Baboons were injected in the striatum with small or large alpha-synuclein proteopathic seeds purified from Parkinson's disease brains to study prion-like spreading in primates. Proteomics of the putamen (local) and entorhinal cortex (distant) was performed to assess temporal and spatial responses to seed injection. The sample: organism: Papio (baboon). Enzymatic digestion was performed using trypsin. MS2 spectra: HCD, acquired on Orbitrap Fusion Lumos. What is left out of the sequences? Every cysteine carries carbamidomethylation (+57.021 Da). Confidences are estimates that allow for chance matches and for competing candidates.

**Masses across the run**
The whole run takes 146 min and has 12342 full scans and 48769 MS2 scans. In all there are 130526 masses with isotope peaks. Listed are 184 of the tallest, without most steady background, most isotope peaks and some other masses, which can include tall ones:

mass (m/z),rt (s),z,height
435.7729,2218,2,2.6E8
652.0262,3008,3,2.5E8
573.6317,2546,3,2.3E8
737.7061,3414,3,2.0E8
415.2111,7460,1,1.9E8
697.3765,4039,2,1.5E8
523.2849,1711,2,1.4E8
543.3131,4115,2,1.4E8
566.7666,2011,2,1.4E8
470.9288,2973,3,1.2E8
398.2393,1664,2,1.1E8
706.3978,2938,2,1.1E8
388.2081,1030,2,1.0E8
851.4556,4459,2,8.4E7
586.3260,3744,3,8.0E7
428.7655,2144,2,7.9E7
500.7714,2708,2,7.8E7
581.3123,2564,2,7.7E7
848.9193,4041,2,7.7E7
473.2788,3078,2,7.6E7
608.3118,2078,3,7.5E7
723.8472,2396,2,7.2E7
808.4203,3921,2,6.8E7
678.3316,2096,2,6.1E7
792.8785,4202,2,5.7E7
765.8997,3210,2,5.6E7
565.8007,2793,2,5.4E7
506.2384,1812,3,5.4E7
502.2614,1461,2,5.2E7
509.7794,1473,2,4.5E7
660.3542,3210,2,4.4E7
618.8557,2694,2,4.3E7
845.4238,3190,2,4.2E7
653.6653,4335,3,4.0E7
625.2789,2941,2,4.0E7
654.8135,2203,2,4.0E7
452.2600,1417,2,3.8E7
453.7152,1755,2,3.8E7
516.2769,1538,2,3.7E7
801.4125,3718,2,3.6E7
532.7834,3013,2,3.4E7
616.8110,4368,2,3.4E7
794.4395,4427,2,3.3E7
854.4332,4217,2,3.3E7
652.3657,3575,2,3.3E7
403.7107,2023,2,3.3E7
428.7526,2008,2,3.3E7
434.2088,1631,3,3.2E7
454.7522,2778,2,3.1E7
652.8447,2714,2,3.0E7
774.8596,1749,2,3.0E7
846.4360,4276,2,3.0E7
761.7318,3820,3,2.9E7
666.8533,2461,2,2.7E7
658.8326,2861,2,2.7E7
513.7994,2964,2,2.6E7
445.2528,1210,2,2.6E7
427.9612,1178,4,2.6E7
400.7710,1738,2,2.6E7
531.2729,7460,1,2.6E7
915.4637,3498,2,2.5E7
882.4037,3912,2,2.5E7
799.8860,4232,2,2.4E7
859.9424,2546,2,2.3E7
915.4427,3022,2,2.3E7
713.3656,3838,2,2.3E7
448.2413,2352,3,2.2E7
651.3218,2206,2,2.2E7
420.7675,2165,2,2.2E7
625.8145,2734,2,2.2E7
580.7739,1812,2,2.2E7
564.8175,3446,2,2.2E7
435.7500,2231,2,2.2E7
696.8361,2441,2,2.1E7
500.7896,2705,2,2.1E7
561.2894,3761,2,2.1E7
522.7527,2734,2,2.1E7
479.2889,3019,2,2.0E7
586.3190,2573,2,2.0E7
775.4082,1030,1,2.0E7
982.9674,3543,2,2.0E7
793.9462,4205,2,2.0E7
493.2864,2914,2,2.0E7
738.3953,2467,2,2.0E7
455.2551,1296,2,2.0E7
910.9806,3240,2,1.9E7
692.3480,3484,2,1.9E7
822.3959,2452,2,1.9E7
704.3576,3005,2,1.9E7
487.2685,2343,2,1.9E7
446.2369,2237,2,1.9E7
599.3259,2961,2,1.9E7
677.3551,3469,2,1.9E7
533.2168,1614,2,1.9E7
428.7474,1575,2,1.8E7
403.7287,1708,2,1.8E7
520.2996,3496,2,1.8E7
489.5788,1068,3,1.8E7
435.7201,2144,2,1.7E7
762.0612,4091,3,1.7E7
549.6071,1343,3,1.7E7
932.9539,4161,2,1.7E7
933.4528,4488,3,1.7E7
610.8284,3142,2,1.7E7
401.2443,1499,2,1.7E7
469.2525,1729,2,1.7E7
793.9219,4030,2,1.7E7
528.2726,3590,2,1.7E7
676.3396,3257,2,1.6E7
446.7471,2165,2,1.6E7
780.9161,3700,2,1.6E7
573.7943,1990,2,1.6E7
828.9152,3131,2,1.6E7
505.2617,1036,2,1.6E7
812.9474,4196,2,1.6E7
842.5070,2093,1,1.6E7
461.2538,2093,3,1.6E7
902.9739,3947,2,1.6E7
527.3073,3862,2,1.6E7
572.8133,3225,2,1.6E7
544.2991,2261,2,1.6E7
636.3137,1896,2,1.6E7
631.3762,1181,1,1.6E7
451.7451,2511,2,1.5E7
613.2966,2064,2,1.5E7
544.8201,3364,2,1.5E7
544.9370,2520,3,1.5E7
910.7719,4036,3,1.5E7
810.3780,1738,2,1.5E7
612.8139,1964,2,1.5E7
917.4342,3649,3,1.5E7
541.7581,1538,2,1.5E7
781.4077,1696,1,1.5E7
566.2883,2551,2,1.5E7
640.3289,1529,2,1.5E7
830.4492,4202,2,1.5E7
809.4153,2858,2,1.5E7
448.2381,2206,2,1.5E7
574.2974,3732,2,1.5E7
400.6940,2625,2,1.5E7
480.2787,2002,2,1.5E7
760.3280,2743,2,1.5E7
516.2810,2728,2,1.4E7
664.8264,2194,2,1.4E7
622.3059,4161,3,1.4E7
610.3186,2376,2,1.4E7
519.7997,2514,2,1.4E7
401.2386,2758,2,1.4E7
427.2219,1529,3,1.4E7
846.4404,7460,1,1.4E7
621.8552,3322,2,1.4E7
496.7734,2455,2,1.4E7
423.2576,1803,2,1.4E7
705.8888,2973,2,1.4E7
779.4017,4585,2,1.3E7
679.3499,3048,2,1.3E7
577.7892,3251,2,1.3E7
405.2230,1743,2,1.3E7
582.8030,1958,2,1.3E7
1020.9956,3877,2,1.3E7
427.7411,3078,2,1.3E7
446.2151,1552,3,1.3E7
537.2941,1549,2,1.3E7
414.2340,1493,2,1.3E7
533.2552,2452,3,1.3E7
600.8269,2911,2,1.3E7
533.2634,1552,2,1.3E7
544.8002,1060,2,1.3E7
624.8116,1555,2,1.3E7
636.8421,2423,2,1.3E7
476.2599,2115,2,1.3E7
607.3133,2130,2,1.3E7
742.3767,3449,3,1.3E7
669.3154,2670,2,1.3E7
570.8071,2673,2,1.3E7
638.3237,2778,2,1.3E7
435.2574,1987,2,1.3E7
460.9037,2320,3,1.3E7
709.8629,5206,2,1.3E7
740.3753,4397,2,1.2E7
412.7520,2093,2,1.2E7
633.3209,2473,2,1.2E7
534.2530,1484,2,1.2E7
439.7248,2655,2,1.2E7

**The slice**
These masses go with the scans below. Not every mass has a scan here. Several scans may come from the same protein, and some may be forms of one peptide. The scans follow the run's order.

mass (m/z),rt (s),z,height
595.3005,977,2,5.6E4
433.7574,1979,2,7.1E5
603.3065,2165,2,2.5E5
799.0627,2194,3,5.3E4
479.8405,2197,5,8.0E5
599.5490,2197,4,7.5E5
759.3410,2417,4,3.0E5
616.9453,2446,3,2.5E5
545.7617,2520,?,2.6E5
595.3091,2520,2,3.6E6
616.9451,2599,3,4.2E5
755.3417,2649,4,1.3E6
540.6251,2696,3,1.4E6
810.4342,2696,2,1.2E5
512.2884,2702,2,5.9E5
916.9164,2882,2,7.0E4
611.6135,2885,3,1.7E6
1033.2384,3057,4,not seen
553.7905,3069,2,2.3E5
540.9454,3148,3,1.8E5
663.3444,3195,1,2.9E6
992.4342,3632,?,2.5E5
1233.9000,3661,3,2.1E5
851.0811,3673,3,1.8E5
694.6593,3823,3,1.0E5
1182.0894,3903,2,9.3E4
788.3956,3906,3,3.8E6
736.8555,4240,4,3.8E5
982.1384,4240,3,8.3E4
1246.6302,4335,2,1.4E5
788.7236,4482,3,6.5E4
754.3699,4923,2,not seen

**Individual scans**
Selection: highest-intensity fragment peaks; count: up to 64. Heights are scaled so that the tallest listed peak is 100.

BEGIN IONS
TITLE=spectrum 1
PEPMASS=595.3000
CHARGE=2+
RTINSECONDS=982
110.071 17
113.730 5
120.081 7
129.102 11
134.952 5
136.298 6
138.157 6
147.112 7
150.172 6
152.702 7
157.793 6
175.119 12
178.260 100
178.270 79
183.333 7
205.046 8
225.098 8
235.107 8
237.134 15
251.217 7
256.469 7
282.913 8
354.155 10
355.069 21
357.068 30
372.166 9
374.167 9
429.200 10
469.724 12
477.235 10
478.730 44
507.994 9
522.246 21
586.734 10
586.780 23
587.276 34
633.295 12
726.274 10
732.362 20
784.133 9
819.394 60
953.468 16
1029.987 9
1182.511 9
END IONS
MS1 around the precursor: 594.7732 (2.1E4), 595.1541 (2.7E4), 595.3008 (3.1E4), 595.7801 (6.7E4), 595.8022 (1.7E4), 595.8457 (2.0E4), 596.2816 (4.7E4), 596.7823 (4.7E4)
Proposed peptides: no reliable match

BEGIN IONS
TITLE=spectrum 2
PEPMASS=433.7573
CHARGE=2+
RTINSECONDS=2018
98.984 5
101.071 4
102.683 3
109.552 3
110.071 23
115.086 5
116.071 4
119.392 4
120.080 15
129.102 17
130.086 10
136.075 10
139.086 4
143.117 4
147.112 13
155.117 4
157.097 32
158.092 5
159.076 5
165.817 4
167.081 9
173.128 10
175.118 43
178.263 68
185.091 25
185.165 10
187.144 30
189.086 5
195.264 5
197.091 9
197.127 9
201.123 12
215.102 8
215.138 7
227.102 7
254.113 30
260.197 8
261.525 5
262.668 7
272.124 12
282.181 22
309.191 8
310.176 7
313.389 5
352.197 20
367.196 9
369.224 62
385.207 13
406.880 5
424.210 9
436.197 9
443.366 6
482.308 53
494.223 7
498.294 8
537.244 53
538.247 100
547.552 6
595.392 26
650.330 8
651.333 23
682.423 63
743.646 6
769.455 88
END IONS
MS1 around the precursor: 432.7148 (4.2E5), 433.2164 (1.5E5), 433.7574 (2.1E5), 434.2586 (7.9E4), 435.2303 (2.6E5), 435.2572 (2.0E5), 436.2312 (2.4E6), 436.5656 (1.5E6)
Proposed peptides:
  PSSILPPR | 99%
Protein: Microtubule-associated protein (MAP2, A0A8I5NUT6, Papio anubis)
Matched peaks:
157.097  a2
158.092  y1-NH3
167.081  b2-H2O
173.128  SI-CO internal
175.118  y1
185.091  b2
201.123  SI internal
254.113  b3-H2O
272.124  b3
352.197  y3-NH3
367.196  b4-H2O
369.224  y3
385.207  b4
482.308  y4
498.294  b5
595.392  y5
682.423  y6
769.455  y7

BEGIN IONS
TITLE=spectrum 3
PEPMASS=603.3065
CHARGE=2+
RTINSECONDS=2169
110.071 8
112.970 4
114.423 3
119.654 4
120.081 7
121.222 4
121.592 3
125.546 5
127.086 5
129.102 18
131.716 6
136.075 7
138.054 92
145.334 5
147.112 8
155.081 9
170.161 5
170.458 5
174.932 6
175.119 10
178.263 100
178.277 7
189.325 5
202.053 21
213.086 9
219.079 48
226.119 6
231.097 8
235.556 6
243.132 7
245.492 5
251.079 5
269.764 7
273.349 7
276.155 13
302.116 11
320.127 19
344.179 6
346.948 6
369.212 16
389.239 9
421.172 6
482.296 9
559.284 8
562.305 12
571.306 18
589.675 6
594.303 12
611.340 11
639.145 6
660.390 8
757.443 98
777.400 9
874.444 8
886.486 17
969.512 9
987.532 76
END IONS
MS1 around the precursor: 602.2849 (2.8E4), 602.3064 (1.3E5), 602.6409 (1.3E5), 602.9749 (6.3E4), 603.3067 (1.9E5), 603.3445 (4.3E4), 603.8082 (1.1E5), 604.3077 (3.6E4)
Proposed peptides:
  AM(+15.99)TEPSALIEK | 99%
Protein: Microtubule-associated protein (MAP2, A0A8I5NUT6, Papio anubis)
Matched peaks:
129.102  y1-H2O
147.112  y1
155.081  b2-CH4SO
219.079  b2
276.155  y2
302.116  b3-H2O
320.127  b3
369.212  PSAL internal
389.239  y3
482.296  PSALI internal
571.306  precursor-CH4SO++
594.303  precursor-H2O++
611.340  PSALIE internal
660.390  y6
757.443  y7
886.486  y8
987.532  y9

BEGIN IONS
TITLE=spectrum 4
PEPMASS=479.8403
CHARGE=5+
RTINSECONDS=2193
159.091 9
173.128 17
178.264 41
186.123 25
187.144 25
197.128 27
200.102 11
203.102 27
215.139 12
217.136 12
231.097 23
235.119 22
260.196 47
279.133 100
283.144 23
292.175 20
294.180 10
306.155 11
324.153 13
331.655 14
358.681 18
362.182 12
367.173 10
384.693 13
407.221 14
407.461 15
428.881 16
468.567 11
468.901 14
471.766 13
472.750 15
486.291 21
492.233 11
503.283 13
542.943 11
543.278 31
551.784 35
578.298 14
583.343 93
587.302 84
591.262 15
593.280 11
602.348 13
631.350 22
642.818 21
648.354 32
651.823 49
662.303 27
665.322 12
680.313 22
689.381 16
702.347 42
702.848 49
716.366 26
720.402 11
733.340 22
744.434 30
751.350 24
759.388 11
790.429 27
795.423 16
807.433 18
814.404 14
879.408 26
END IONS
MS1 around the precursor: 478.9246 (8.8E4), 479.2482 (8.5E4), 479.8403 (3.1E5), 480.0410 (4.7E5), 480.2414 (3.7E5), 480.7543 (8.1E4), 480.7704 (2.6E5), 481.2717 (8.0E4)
Proposed peptides:
  APHWTSAQLTEASAHSHPPEIK | 99%
Protein: Microtubule-associated protein (MAP2, A0A8I5NUT6, Papio anubis)
Matched peaks:
159.091  Imm-W
187.144  LT-CO internal
197.128  LT-H2O internal
200.102  AQ internal
203.102  TE-CO internal
215.139  LT internal
231.097  TE internal
235.119  PH internal
260.196  y2
292.175  y5++
306.155  b3
324.153  PPE internal
331.655  b6-H2O++
367.173  b7-H2O++
468.567  y13+++
468.901  y13+++ isotope
472.750  y8++
486.291  y4
492.233  b4
551.784  y10++
578.298  y11-H2O++
583.343  y5
587.302  y11++
593.280  b5
642.818  y12-H2O++
651.823  y12++
662.303  b6-H2O
680.313  b6
702.347  y13++
702.848  y13++ isotope
720.402  y6
733.340  b7-H2O
751.350  b7
807.433  y7
814.404  y15-NH3++
879.408  b8

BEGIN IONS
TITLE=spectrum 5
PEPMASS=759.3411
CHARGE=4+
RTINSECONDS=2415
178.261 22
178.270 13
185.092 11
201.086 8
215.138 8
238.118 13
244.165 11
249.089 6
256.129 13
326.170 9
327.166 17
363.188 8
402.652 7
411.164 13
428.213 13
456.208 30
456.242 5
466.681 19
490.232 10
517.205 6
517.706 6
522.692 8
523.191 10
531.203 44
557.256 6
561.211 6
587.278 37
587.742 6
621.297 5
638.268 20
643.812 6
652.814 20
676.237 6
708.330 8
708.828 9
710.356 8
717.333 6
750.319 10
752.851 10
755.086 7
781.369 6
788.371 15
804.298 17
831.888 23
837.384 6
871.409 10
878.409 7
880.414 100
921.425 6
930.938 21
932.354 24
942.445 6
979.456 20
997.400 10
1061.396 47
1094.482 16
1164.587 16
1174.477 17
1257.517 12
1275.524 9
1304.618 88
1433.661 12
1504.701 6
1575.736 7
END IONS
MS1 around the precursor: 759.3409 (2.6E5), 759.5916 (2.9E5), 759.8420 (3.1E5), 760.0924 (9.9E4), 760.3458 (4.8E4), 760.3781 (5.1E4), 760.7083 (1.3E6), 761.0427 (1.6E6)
Proposed peptides:
  M(+15.99)EFHDQQELTPSAAEPLDTKEEESEK | 99%
Protein: Microtubule-associated protein (MAP2, A0A8I5NUT6, Papio anubis)
Matched peaks:
185.092  PS internal
201.086  AE internal
215.138  LT internal
238.118  PSA-H2O internal
249.089  a2
256.129  PSA internal
326.170  PLD internal
327.166  PSAA internal
363.188  y3
402.652  b6++
456.208  PSAAE internal
466.681  b7++
490.232  y8++
522.692  b8-NH3++
523.191  b8-NH3++ isotope
531.203  b8++
561.211  b4
587.278  y16+++
587.742  b9++
638.268  b10++
643.812  y11-H2O++
652.814  y11++
676.237  b5
708.330  y12-H2O++
708.828  y12-NH3++
717.333  y12++
750.319  y6
752.851  y13++
755.086  precursor-NH3++++
788.371  y14++
804.298  b6
831.888  y15++
871.409  y16-H2O++
878.409  y7
880.414  y16++
930.938  y17++
932.354  b7
979.456  y8
997.400  b8-CH4SO
1061.396  b8
1094.482  y9
1174.477  b9
1257.517  b10-H2O
1275.524  b10
1304.618  y11
1433.661  y12
1504.701  y13
1575.736  y14

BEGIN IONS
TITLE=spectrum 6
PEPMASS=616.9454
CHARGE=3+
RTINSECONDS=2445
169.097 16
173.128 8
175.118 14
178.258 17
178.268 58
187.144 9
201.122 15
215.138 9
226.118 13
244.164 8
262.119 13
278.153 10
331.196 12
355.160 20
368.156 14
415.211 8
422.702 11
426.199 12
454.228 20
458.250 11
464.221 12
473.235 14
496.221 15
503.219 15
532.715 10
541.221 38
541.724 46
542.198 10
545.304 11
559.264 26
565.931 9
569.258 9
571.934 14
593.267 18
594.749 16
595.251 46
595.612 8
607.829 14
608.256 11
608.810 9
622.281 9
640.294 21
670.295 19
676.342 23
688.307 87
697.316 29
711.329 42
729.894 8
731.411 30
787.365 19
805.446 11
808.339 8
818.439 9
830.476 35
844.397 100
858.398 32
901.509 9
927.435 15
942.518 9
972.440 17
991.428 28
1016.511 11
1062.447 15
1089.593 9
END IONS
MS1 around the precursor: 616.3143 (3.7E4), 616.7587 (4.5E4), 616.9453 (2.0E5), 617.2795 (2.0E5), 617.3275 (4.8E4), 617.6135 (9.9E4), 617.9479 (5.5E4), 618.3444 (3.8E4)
Proposed peptides:
  APQEVDAFM(+15.99)GVESGHMK | 98%
Protein: Microtubule-associated protein (MAP2, A0A8I5NUT6, Papio anubis)
Matched peaks:
169.097  b2
278.153  y2
355.160  PQE internal
415.211  y3
422.702  y8++
426.199  b4
454.228  PQEV internal
464.221  y9-CH4SO++
496.221  y9++
559.264  y5
569.258  PQEVD internal
593.267  y16+++
595.612  precursor-CH4SO+++
622.281  b6-H2O
640.294  b6
670.295  y6-H2O
688.307  y6
711.329  b7
844.397  y8
858.398  b8
927.435  y9-CH4SO
991.428  y9
1062.447  b10

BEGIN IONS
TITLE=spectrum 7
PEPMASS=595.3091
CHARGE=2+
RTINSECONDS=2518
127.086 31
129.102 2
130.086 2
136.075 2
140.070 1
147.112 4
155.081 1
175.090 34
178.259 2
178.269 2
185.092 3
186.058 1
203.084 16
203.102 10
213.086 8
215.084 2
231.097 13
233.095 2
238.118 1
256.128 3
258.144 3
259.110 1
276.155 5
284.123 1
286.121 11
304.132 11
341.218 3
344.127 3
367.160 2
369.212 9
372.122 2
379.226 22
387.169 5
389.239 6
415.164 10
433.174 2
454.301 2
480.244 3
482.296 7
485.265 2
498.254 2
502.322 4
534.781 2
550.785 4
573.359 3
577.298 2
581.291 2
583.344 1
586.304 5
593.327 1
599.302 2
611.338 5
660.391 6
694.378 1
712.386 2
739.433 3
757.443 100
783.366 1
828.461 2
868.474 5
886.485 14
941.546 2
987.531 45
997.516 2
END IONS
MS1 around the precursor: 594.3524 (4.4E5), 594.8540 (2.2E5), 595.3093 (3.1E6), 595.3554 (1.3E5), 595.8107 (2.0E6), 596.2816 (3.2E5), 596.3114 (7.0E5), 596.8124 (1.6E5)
Against scan 3, this peptide measures about 15.99 Da lighter. The peaks in common include scan 3's y1, y2, y3, y6, y7, y8 and y9. Shifted by that mass: that scan's b2 to 203.084, b3 to 304.132.
Proposed peptides:
  AMTEPSALIEK | 99%
Protein: Microtubule-associated protein (MAP2, A0A8I5NUT6, Papio anubis)
Matched peaks:
129.102  y1-H2O
130.086  y1-NH3
147.112  y1
175.090  a2
185.092  PS internal
203.084  b2
203.102  TE-CO internal
213.086  TE-H2O internal
215.084  MT-H2O internal
231.097  TE internal
233.095  MT internal
238.118  PSA-H2O internal
256.128  PSA internal
258.144  y2-H2O
276.155  y2
286.121  b3-H2O
304.132  b3
369.212  PSAL internal
379.226  y7++
389.239  y3
415.164  b4-H2O
433.174  b4
482.296  PSALI internal
485.265  y9-H2O++
502.322  y4
550.785  y10-H2O++
573.359  y5
586.304  precursor-H2O++
611.338  PSALIE internal
660.391  y6
739.433  y7-H2O
757.443  y7
783.366  b8-H2O
868.474  y8-H2O
886.485  y8
987.531  y9

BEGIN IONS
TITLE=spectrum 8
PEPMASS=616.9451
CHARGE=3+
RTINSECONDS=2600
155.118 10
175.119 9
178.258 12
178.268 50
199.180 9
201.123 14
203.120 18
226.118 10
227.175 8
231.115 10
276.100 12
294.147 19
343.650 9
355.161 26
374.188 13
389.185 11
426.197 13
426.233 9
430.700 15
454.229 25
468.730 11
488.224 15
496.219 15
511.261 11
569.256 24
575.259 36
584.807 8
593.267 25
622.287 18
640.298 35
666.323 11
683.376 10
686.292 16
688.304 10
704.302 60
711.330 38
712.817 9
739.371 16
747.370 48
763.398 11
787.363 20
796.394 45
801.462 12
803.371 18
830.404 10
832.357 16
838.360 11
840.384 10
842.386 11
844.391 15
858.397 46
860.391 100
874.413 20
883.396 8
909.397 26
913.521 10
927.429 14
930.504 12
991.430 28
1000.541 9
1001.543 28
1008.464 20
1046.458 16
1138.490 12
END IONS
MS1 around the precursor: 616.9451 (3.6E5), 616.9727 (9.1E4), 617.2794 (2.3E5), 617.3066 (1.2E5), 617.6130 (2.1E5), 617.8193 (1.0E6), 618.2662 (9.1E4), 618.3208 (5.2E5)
Same precursor as scan 6, but 3 min later. A modification may sit on another residue here, which would move the fragments between the two sites. The peaks in common include scan 6's b4, b6, b7, b8, y9, y9++ and y16+++.
Proposed peptides:
  APQEVDAFMGVESGHM(+15.99)K | 98%
Protein: Microtubule-associated protein (MAP2, A0A8I5NUT6, Papio anubis)
Matched peaks:
226.118  PQ internal
294.147  y2
343.650  y6-H2O++
355.161  PQE internal
426.197  b4
430.700  y8++
454.229  PQEV internal
488.224  y4
496.219  y9++
511.261  y5-CH4SO
569.256  PQEVD internal
575.259  y5
593.267  y16+++
622.287  b6-H2O
640.298  b6
686.292  y6-H2O
704.302  y6
711.330  b7
739.371  y7-CH4SO
796.394  y8-CH4SO
803.371  y7
830.404  a8
832.357  y15-NH3++
840.384  b8-H2O
842.386  y8-H2O
858.397  b8
860.391  y8
927.429  y9-CH4SO
991.430  y9
1046.458  b10
1138.490  y10

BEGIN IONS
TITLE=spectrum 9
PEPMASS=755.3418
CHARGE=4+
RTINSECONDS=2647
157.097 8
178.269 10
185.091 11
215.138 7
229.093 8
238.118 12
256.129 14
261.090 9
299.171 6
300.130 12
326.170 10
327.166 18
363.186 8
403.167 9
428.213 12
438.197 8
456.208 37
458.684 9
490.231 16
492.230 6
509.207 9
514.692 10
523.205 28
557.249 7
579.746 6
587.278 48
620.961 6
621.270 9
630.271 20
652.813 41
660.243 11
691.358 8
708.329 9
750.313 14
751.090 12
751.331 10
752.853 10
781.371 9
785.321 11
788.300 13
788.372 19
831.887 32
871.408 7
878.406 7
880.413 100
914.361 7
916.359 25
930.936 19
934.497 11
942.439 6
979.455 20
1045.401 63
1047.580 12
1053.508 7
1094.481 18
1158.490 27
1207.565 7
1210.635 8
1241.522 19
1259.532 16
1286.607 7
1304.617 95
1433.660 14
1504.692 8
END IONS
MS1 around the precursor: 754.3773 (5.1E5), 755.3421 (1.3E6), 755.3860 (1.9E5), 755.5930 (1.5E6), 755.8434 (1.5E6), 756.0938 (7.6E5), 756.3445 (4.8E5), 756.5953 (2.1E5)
Relative to scan 5, the neutral mass is about 16.00 Da lighter. Recurring here: that scan's y12, y13, y13++, y14++, y15++, y16++, y16+++ and y17++. Shifted by that mass, divided by the ion's charge: that scan's b5 to 660.243, b6 to 788.300, b7 to 916.359, b7++ to 458.684, b8 to 1045.401.
Proposed peptides:
  MEFHDQQELTPSAAEPLDTKEEESEK | 99%
Protein: Microtubule-associated protein (MAP2, A0A8I5NUT6, Papio anubis)
Matched peaks:
157.097  PS-CO internal
185.091  PS internal
215.138  LT internal
238.118  PSA-H2O internal
256.129  PSA internal
261.090  b2
326.170  PLD internal
327.166  PSAA internal
363.186  y3
456.208  PSAAE internal
458.684  b7++
490.231  y8++
492.230  y4
509.207  HDQQ internal
514.692  b8-NH3++
523.205  b8++
579.746  b9++
587.278  y16+++
620.961  y17+++
621.270  y5
630.271  b10++
652.813  y11++
660.243  b5
708.329  y12-H2O++
750.313  y6
751.090  precursor-NH3++++
752.853  y13++
788.300  b6
788.372  y14++
831.887  y15++
871.408  y16-H2O++
878.406  y7
880.413  y16++
916.359  b7
930.936  y17++
979.455  y8
1045.401  b8
1094.481  y9
1158.490  b9
1207.565  y10
1241.522  b10-H2O
1259.532  b10
1286.607  y11-H2O
1304.617  y11
1433.660  y12
1504.692  y13

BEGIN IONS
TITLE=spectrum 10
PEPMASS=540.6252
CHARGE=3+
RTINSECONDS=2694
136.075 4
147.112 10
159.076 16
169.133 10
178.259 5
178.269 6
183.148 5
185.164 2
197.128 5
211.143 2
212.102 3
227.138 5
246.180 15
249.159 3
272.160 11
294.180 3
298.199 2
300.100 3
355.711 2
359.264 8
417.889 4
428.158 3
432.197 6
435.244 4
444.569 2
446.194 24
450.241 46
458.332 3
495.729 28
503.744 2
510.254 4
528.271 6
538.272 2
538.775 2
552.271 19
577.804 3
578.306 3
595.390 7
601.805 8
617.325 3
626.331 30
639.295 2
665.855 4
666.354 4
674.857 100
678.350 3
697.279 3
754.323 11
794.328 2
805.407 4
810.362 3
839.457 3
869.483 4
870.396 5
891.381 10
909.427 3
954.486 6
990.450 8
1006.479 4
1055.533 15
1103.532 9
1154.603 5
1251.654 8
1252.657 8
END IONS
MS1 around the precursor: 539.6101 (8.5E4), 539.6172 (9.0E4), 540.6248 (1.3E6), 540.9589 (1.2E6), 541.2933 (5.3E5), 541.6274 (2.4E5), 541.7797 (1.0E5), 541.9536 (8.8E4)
Proposed peptides:
  TGLPPVTDEN(+0.98)HVIVK | 99%
Protein: Microtubule-associated protein (MAP2, A0A8I5NUT6, Papio anubis)
Matched peaks:
147.112  y1
159.076  b2
169.133  PV-CO internal
183.148  LP-CO internal
197.128  PV internal
211.143  LP internal
246.180  y2
272.160  b3
294.180  PPV internal
298.199  y5++
355.711  y6++
359.264  y3
450.241  y12+++
458.332  y4
510.254  PPVTD internal
528.271  y9++
577.804  y10++
578.306  y10++ isotope
595.390  y5
617.325  y11-H2O++
626.331  y11++
639.295  PPVTDE internal
665.855  y12-H2O++
666.354  y12-H2O++ isotope
674.857  y12++
839.457  y7
954.486  y8
1055.533  y9
1154.603  y10
1251.654  y11
1252.657  y11 isotope

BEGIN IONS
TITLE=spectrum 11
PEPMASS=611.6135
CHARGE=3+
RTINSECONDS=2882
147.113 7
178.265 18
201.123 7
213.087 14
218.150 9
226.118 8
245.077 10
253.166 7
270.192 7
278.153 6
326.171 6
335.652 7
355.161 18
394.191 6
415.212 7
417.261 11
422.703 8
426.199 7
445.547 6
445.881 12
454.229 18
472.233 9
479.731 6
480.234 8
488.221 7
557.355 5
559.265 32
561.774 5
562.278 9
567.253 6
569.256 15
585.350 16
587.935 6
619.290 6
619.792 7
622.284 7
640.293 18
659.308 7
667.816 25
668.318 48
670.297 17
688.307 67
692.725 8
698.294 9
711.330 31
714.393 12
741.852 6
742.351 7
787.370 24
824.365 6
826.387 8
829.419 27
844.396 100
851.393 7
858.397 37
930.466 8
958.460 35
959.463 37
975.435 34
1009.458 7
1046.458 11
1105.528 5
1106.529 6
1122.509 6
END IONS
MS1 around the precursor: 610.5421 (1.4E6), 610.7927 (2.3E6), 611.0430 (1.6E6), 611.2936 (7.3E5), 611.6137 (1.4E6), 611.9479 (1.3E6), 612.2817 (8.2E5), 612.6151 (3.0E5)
Against scan 8, the neutral mass is about 15.99 Da lighter. Shared peaks include that scan's b4, b6, b7, b8 and b10. Moved by the same mass: scan 8's y2 to 278.153, y4 to 472.233, y5 to 559.265, y6 to 688.307, y7 to 787.370.
Proposed peptides:
  APQEVDAFMGVESGHMK | 99%
Protein: Microtubule-associated protein (MAP2, A0A8I5NUT6, Papio anubis)
Matched peaks:
147.113  y1
226.118  PQ internal
278.153  y2
335.652  y6-H2O++
355.161  PQE internal
394.191  y7++
415.212  y3
422.703  y8++
426.199  b4
454.229  PQEV internal
472.233  y4
488.221  y9++
559.265  y5
569.256  PQEVD internal
587.935  y16+++
622.284  b6-H2O
640.293  b6
670.297  y6-H2O
688.307  y6
711.330  b7
787.370  y7
824.365  y15-NH3++
826.387  y8-H2O
844.396  y8
858.397  b8
975.435  y9
1046.458  b10
1122.509  y10
Probable co-eluting peptide: LRFPAEDEFPDLSAHNNHMAK [z=4] - y2 218.150, b2 270.192, b3 417.261, b5 585.350, b6 714.393, b7 829.419, y7 851.393, b8 958.460, y9 1009.458, b9 1105.528

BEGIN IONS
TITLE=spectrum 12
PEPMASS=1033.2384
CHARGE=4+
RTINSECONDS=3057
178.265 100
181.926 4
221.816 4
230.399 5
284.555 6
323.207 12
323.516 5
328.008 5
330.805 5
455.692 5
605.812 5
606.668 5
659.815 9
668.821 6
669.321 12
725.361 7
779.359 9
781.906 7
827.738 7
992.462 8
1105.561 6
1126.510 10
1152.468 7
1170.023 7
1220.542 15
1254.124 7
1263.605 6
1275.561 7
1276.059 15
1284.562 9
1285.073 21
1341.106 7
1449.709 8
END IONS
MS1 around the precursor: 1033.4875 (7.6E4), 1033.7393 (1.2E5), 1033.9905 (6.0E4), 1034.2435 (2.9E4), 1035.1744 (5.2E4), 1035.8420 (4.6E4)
Proposed peptides:
  ESKPPKPADEEAGIIQTSTEHIFSEQKDEEPTTDMSK | 60%
  another sequence or form | 40%
Protein: Microtubule-associated protein (MAP2, A0A8I5NUT6, Papio anubis), if the peptide is right
Matched peaks:
323.207  KPP internal
659.815  b13-H2O++
668.821  b13++
725.361  b14++
779.359  y7
781.906  b15++
1126.510  y19++
1152.468  y10
1170.023  y20++
1220.542  y21++
1275.561  y22-H2O++
1276.059  y22-NH3++
1284.562  y22++
1285.073  y22++ isotope
1341.106  y23++
1449.709  b14

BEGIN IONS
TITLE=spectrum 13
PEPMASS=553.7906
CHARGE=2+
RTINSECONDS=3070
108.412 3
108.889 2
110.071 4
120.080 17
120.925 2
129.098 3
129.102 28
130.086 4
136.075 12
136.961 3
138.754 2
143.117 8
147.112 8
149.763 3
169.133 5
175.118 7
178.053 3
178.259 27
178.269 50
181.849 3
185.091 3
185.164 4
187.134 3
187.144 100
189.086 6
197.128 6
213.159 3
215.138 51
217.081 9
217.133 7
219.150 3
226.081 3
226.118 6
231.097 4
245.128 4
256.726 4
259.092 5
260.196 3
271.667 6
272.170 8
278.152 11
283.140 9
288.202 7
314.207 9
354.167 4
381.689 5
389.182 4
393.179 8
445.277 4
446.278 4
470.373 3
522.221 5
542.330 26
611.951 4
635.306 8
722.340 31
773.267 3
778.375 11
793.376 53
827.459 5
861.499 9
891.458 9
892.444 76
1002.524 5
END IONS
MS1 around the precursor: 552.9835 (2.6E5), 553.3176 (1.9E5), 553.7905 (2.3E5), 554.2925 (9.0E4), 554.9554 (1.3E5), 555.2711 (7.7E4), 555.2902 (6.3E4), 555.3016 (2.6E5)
Proposed peptides:
  TLVASLEDMK | 99%
Protein: Microtubule-associated protein (MAP2, A0A8I5NUT6, Papio anubis)
Matched peaks:
129.102  y1-H2O
130.086  y1-NH3
147.112  y1
185.164  LV-CO internal
187.144  a2
197.128  b2-H2O
213.159  LV internal
215.138  b2
278.152  y2
314.207  b3
393.179  y3
522.221  y4
635.306  y5
722.340  y6
793.376  y7
892.444  y8

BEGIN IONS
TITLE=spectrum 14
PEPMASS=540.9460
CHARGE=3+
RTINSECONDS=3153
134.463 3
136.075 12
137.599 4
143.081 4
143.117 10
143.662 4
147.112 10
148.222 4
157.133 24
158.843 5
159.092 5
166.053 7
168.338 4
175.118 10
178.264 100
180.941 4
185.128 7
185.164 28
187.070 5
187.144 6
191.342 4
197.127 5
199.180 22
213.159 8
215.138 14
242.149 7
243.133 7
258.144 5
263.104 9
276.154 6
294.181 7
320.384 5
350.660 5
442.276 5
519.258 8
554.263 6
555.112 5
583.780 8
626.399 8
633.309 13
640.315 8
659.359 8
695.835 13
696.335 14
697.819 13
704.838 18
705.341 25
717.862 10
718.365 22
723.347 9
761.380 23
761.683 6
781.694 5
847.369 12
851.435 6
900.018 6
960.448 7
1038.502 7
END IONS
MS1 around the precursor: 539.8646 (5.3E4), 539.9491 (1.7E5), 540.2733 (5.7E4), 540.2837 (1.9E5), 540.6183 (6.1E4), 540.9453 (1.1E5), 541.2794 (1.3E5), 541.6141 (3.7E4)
Proposed peptides:
  VLELEGEKGEWGFK | 99%
Protein: COP9 signalosome complex subunit 2 (A0A8I5N1Q0, Papio anubis)
Matched peaks:
147.112  y1
159.092  Imm-W
185.164  a2
213.159  b2
294.181  y2
519.258  y9++
583.780  y10++
640.315  y11++
695.835  y12-H2O++
696.335  y12-NH3++
704.838  y12++
705.341  y6-H2O
723.347  y6
761.380  y13++
851.435  y7

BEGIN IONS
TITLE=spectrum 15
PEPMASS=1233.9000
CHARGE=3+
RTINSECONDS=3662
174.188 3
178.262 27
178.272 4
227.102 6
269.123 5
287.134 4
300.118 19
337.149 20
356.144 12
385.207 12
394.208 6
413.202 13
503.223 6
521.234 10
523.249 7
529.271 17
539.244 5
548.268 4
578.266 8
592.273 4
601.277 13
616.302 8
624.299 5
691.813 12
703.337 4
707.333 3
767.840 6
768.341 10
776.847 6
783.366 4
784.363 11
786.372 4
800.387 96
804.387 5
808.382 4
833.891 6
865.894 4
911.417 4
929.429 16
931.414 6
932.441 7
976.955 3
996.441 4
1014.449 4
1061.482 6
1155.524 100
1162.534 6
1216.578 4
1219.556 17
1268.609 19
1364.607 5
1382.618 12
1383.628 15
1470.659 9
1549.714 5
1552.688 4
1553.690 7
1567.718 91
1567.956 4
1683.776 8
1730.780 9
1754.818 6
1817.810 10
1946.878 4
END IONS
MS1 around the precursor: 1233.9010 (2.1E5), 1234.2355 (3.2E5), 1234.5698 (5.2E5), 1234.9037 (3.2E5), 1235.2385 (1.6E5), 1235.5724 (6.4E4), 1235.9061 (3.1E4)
Proposed peptides:
  EPQPSPPAQETGYSTLAQSYPSDLPEEPSSPQER | 99%
Protein: Microtubule-associated protein (MAP2, A0A8I5NUT6, Papio anubis)
Matched peaks:
227.102  b2
287.134  y2-NH3
300.118  PSD internal
337.149  b3-H2O
356.144  PEE internal
394.208  PPAQ internal
413.202  PSDL internal
521.234  b5-H2O
523.249  PPAQE internal
529.271  y4
539.244  b5
578.266  y10++
616.302  y5
624.299  PPAQET internal
703.337  y6
783.366  y7-NH3
784.363  y14++
786.372  b8-H2O
800.387  y7
804.387  b8
865.894  y15++
911.417  y8-H2O
929.429  y8
932.441  b9
1061.482  b10
1155.524  y10
1162.534  b11
1219.556  b12
1268.609  y11
1364.607  b13-H2O
1382.618  b13
1383.628  y12
1470.659  y13
1549.714  y14-H2O
1552.688  b15-H2O
1553.690  b15-H2O isotope
1567.718  y14
1683.776  b16
1730.780  y15
1754.818  b17
1817.810  y16

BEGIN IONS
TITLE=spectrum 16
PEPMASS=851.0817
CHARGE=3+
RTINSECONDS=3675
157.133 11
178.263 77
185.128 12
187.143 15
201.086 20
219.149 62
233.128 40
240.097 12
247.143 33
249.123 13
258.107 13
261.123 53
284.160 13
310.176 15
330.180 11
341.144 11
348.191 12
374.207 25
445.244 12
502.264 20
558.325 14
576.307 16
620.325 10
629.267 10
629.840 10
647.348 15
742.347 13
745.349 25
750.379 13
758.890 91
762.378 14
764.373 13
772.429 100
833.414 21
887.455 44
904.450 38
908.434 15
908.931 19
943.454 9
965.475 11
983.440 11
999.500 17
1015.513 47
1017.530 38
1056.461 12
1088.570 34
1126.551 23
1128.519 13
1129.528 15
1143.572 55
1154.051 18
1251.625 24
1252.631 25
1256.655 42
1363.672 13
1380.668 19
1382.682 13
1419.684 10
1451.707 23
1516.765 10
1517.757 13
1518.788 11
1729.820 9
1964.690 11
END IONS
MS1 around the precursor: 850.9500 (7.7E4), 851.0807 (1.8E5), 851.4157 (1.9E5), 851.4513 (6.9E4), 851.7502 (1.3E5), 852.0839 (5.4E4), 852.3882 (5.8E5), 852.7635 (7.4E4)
Proposed peptides:
  VFTSSTISGGYAEYALAADHTVYK | 99%
Protein: Quinone oxidoreductase (CRYZ, A0A096N712, Papio anubis)
Matched peaks:
219.149  a2
247.143  b2
258.107  AAD internal
310.176  y2
330.180  b3-H2O
348.191  b3
647.348  y5
745.349  y6-NH3
762.378  y6
833.414  y7
904.450  y8
908.434  y17++
908.931  y17++ isotope
1017.530  y9
1088.570  y10
1251.625  y11
1252.631  y11 isotope
1380.668  y12
1451.707  y13

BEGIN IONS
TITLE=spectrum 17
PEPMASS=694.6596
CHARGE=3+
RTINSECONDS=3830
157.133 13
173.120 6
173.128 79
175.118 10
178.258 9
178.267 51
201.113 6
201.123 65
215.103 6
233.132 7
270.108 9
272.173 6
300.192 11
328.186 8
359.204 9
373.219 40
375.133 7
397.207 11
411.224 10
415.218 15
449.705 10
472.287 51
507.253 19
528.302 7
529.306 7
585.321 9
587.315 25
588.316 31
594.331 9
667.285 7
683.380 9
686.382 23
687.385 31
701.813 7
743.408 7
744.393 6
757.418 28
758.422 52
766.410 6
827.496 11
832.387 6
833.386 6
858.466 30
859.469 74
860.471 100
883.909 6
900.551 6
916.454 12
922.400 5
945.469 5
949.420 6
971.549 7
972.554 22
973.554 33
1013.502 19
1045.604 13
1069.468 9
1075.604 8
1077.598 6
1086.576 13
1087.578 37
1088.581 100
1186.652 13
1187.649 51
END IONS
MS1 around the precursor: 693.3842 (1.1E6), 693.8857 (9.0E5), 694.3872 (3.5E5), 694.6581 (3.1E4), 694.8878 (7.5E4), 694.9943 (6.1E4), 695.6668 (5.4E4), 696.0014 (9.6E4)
Proposed peptides:
  DWLHDPSAFPGDAGEQAIR | 90%
Protein: Vinculin (VCL, A0A096P4K3, Papio anubis)
Matched peaks:
175.118  y1
328.186  y6-H2O++
507.253  y10++
667.285  b5
744.393  y7
916.454  y9
922.400  b8
1013.502  y10
1069.468  b9
Probable co-eluting peptide: SLVDLTAVDVPTR [z=2] - b2 201.123, b3 300.192, y3 373.219, b4 415.218, y4 472.287, b5 528.302, y5 587.315, y6 686.382, y7 757.418, y8 858.466, y9 971.549, y10 1086.576

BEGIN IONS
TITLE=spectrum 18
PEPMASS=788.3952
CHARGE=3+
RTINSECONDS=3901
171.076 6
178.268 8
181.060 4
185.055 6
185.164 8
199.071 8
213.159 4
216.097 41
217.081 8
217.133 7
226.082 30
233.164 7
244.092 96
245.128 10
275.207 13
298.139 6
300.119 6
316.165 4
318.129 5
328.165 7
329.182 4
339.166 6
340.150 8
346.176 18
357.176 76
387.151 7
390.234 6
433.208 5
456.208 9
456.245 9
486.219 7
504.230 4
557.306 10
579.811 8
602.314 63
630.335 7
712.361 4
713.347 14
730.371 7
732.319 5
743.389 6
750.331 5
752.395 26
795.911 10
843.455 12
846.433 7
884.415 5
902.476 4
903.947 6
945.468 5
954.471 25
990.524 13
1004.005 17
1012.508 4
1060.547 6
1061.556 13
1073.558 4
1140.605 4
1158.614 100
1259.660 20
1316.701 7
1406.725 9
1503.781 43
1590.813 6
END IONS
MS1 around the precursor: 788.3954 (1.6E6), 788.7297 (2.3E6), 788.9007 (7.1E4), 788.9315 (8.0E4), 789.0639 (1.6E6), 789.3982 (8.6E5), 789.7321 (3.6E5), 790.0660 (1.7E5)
Proposed peptides:
  NEIVTDTSPFTPAFLQPDDKK | 99%
Protein: Microtubule-associated protein (MAP2, A0A8I5NUT6, Papio anubis)
Matched peaks:
185.164  IV-CO internal
199.071  TD-H2O internal
213.159  IV internal
216.097  a2
217.081  TD internal
217.133  PF-CO internal
226.082  b2-H2O
244.092  b2
245.128  PF internal
275.207  y2
300.119  TDT-H2O internal
316.165  PAF internal
318.129  TDT internal
328.165  PFT-H2O internal
329.182  a3
339.166  b3-H2O
340.150  b3-NH3
346.176  PFT internal
357.176  b3
390.234  y3
433.208  TSPF internal
456.208  PDDK internal
456.245  b4
557.306  PAFLQ internal
579.811  y10++
602.314  y5
630.335  y11++
712.361  y6-H2O
713.347  y6-NH3
730.371  y6
743.389  y13-H2O++
752.395  y13++
795.911  y14++
843.455  y7
846.433  y15++
903.947  y16++
945.468  y17-H2O++
954.471  y17++
990.524  y8
1004.005  y18++
1060.547  y19++
1061.556  y9
1140.605  y10-H2O
1158.614  y10
1259.660  y11
1406.725  y12
1503.781  y13
1590.813  y14

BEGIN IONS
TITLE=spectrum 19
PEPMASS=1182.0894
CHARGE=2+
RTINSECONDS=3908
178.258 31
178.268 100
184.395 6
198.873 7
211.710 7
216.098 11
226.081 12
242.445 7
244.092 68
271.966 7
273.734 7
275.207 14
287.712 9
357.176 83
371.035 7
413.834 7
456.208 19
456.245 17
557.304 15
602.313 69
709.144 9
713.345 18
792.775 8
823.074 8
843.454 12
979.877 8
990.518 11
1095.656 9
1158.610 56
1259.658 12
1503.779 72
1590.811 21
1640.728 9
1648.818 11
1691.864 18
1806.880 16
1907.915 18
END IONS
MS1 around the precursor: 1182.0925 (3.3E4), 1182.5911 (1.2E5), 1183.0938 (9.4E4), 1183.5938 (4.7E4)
Same neutral mass as scan 18, at another charge and at about the same time. Shared peaks include that scan's y2, y5, y7, y8, y10, y11, y13 and y14.
Proposed peptides:
  NEIVTDTSPFTPAFLQPDDKK | 99%
Protein: Microtubule-associated protein (MAP2, A0A8I5NUT6, Papio anubis)
Matched peaks:
216.098  a2
226.081  b2-H2O
244.092  b2
275.207  y2
357.176  b3
456.208  PDDK internal
456.245  b4
557.304  PAFLQ internal
602.313  y5
713.345  y6-NH3
843.454  y7
990.518  y8
1158.610  y10
1259.658  y11
1503.779  y13
1590.811  y14
1691.864  y15
1806.880  y16

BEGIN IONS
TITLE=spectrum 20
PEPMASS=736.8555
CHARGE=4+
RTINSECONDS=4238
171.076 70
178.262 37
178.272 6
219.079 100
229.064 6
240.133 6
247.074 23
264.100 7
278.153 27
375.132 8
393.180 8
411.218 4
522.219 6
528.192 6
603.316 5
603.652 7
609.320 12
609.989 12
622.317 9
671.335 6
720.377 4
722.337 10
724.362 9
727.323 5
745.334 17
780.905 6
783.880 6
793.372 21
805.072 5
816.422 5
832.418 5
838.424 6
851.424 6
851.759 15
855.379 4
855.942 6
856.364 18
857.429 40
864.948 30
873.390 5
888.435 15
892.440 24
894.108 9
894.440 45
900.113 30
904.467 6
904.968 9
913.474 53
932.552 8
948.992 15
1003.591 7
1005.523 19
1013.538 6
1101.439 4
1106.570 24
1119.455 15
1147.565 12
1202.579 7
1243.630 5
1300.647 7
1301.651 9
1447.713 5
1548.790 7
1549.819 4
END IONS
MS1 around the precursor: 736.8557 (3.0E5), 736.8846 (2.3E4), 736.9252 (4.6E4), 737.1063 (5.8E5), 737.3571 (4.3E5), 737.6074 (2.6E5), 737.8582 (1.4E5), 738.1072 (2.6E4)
Against scan 13, this peptide measures about 1837.83 Da heavier. Shared peaks include scan 13's y2, y3, y4, y6, y7 and y8.
Proposed peptides:
  DMQGTEEEKAPPALFGHTLVASLEDMK | 99%
Protein: Microtubule-associated protein (MAP2, A0A8I5NUT6, Papio anubis)
Matched peaks:
219.079  a2
229.064  b2-H2O
247.074  b2
278.153  y2
375.132  b3
393.180  y3
522.219  y4
609.320  y17+++
622.317  y11++
722.337  y6
724.362  y13++
780.905  y14++
793.372  y7
816.422  y15++
838.424  y23+++
855.942  y16-H2O++
857.429  y24+++
864.948  y16++
892.440  y8
900.113  y25+++
904.467  y17-H2O++
904.968  y17-NH3++
913.474  y17++
948.992  y18++
1005.523  y9
1101.439  b10-H2O
1106.570  y10
1119.455  b10
1243.630  y11
1300.647  y12
1301.651  y12 isotope
1447.713  y13

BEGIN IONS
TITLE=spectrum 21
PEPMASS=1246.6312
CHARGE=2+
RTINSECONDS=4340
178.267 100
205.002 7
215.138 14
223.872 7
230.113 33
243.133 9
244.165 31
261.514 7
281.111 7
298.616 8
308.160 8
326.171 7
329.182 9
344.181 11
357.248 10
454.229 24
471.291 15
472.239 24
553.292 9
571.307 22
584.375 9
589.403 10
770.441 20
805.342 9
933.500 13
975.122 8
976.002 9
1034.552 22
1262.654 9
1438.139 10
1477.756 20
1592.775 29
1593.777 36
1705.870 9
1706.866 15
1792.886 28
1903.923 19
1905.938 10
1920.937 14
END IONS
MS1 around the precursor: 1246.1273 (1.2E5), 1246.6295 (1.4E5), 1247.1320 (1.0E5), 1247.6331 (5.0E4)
Proposed peptides: not identified
Some peaks fit a peptide that may have been co-isolated: EITQVQSLDTNDITYADLNLPK [z=2] - b2 243.133, y2 244.165, b3 344.181, y3 357.248, y4 471.291, b4 472.239, b5 571.307, y5 584.375, y7 770.441, y8 933.500, y9 1034.552, y13 1477.756, y14 1592.775, y15 1705.870, y16 1792.886

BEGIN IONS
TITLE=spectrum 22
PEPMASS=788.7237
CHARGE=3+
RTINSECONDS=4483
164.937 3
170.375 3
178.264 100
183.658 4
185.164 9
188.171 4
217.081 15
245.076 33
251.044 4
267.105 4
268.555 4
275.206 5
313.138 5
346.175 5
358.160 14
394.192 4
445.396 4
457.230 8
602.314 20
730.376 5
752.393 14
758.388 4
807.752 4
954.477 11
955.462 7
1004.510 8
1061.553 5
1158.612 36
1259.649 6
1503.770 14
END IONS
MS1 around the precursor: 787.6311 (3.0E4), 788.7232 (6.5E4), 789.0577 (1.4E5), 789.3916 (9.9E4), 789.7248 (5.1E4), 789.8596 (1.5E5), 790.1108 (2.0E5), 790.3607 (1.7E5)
Compared with scan 19, this peptide measures about 0.99 Da heavier. The peaks in common include that scan's y2, y5, y10, y11 and y13. Shifted by that mass: that scan's b2 to 245.076, b3 to 358.160, b4 to 457.230.
Proposed peptides:
  N(+0.98)EIVTDTSPFTPAFLQPDDKK | 98%
Protein: Microtubule-associated protein (MAP2, A0A8I5NUT6, Papio anubis)
Matched peaks:
217.081  a2
245.076  b2
275.206  y2
346.175  PFT internal
358.160  b3
457.230  b4
602.314  y5
730.376  y6
752.393  y13++
954.477  y17++
1061.553  y9
1158.612  y10
1259.649  y11
1503.770  y13

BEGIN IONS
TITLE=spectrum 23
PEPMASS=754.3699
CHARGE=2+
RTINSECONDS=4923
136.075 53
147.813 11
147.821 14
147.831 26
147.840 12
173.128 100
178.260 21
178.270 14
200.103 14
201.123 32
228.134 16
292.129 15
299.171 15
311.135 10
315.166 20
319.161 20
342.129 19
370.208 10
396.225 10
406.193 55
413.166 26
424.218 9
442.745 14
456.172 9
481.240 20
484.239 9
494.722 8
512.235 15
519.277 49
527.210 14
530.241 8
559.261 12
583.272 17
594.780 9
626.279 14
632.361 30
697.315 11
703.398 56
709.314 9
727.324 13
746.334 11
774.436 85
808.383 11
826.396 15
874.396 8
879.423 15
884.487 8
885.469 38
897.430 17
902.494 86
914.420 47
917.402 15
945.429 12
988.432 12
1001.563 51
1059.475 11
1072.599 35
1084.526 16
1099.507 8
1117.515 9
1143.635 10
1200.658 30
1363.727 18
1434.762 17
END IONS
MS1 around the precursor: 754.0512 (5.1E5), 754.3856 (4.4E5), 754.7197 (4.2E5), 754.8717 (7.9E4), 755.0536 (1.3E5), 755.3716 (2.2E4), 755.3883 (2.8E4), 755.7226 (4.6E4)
Proposed peptides:
  (-17.03)-QGAAIGIPYFTACR | 90%
Protein: Quinone oxidoreductase (CRYZ, A0A096N712, Papio anubis)
Matched peaks:
136.075  Imm-Y
311.135  b4
396.225  a5
424.218  b5
481.240  b6
914.420  y7
1084.526  y9
Probable co-eluting peptide: SINPDEAVAYGAAVQAAILSGDK [z=3] - b2 201.123, b3 315.166, y3 319.161, y4 406.193, y5 519.277, y6 632.361, y7 703.398, b7 727.324, y8 774.436, b8 826.396, b9 897.430, y9 902.494, y10 1001.563, y11 1072.599, b11 1117.515, y12 1143.635, y13 1200.658, y14 1363.727, y15 1434.762

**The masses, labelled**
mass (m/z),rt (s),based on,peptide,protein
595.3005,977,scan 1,unknown,-
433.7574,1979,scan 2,PSSILPPR,MAP2
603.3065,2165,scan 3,AM(+15.99)TEPSALIEK,MAP2
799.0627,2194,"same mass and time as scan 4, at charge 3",APHWTSAQLTEASAHSHPPEIK,MAP2
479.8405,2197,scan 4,APHWTSAQLTEASAHSHPPEIK,MAP2
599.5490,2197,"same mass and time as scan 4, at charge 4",APHWTSAQLTEASAHSHPPEIK,MAP2
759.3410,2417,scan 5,M(+15.99)EFHDQQELTPSAAEPLDTKEEESEK,MAP2
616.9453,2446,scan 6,APQEVDAFM(+15.99)GVESGHMK,MAP2
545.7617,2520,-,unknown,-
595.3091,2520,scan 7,AMTEPSALIEK,MAP2
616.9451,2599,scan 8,APQEVDAFMGVESGHM(+15.99)K,MAP2
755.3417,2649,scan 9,MEFHDQQELTPSAAEPLDTKEEESEK,MAP2
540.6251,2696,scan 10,TGLPPVTDEN(+0.98)HVIVK,MAP2
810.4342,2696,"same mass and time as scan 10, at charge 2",TGLPPVTDEN(+0.98)HVIVK,MAP2
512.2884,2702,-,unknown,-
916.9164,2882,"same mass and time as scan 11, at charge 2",APQEVDAFMGVESGHMK,MAP2
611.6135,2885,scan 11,APQEVDAFMGVESGHMK,MAP2
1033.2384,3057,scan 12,ESKPPKPADEEAGIIQTSTEHIFSEQKDEEPTTDMSK (uncertain),"MAP2, if the peptide is right"
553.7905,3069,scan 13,TLVASLEDMK,MAP2
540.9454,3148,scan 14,VLELEGEKGEWGFK,COP9 signalosome complex subunit 2 (A0A8I5N1Q0)
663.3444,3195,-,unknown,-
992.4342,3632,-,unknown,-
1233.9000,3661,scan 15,EPQPSPPAQETGYSTLAQSYPSDLPEEPSSPQER,MAP2
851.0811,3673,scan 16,VFTSSTISGGYAEYALAADHTVYK,CRYZ
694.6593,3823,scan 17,DWLHDPSAFPGDAGEQAIR,VCL
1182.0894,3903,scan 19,NEIVTDTSPFTPAFLQPDDKK,MAP2
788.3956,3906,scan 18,NEIVTDTSPFTPAFLQPDDKK,MAP2
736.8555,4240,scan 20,DMQGTEEEKAPPALFGHTLVASLEDMK,MAP2
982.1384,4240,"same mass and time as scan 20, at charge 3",DMQGTEEEKAPPALFGHTLVASLEDMK,MAP2
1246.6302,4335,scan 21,unknown,-
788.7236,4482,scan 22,N(+0.98)EIVTDTSPFTPAFLQPDDKK,MAP2
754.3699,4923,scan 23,(-17.03)-QGAAIGIPYFTACR,CRYZ

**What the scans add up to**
- Scans 2, 3, 4, 5, 6, 7, 8, 9, 10, 11, 13, 15, 18, 19, 20 and 22: 10 peptides of Microtubule-associated protein (MAP2, A0A8I5NUT6, Papio anubis). These scans cover residues 11-32, 241-266, 294-320, 413-433, 602-612, 707-740, 927-941, 1166-1182 and 1683-1690 of its 1994 residues. Scan 12 may belong here too.
- Scans 16 and 23: 2 peptides of Quinone oxidoreductase (CRYZ, A0A096N712, Papio anubis). These scans cover residues 93-116 and 125-138 of its 329 residues.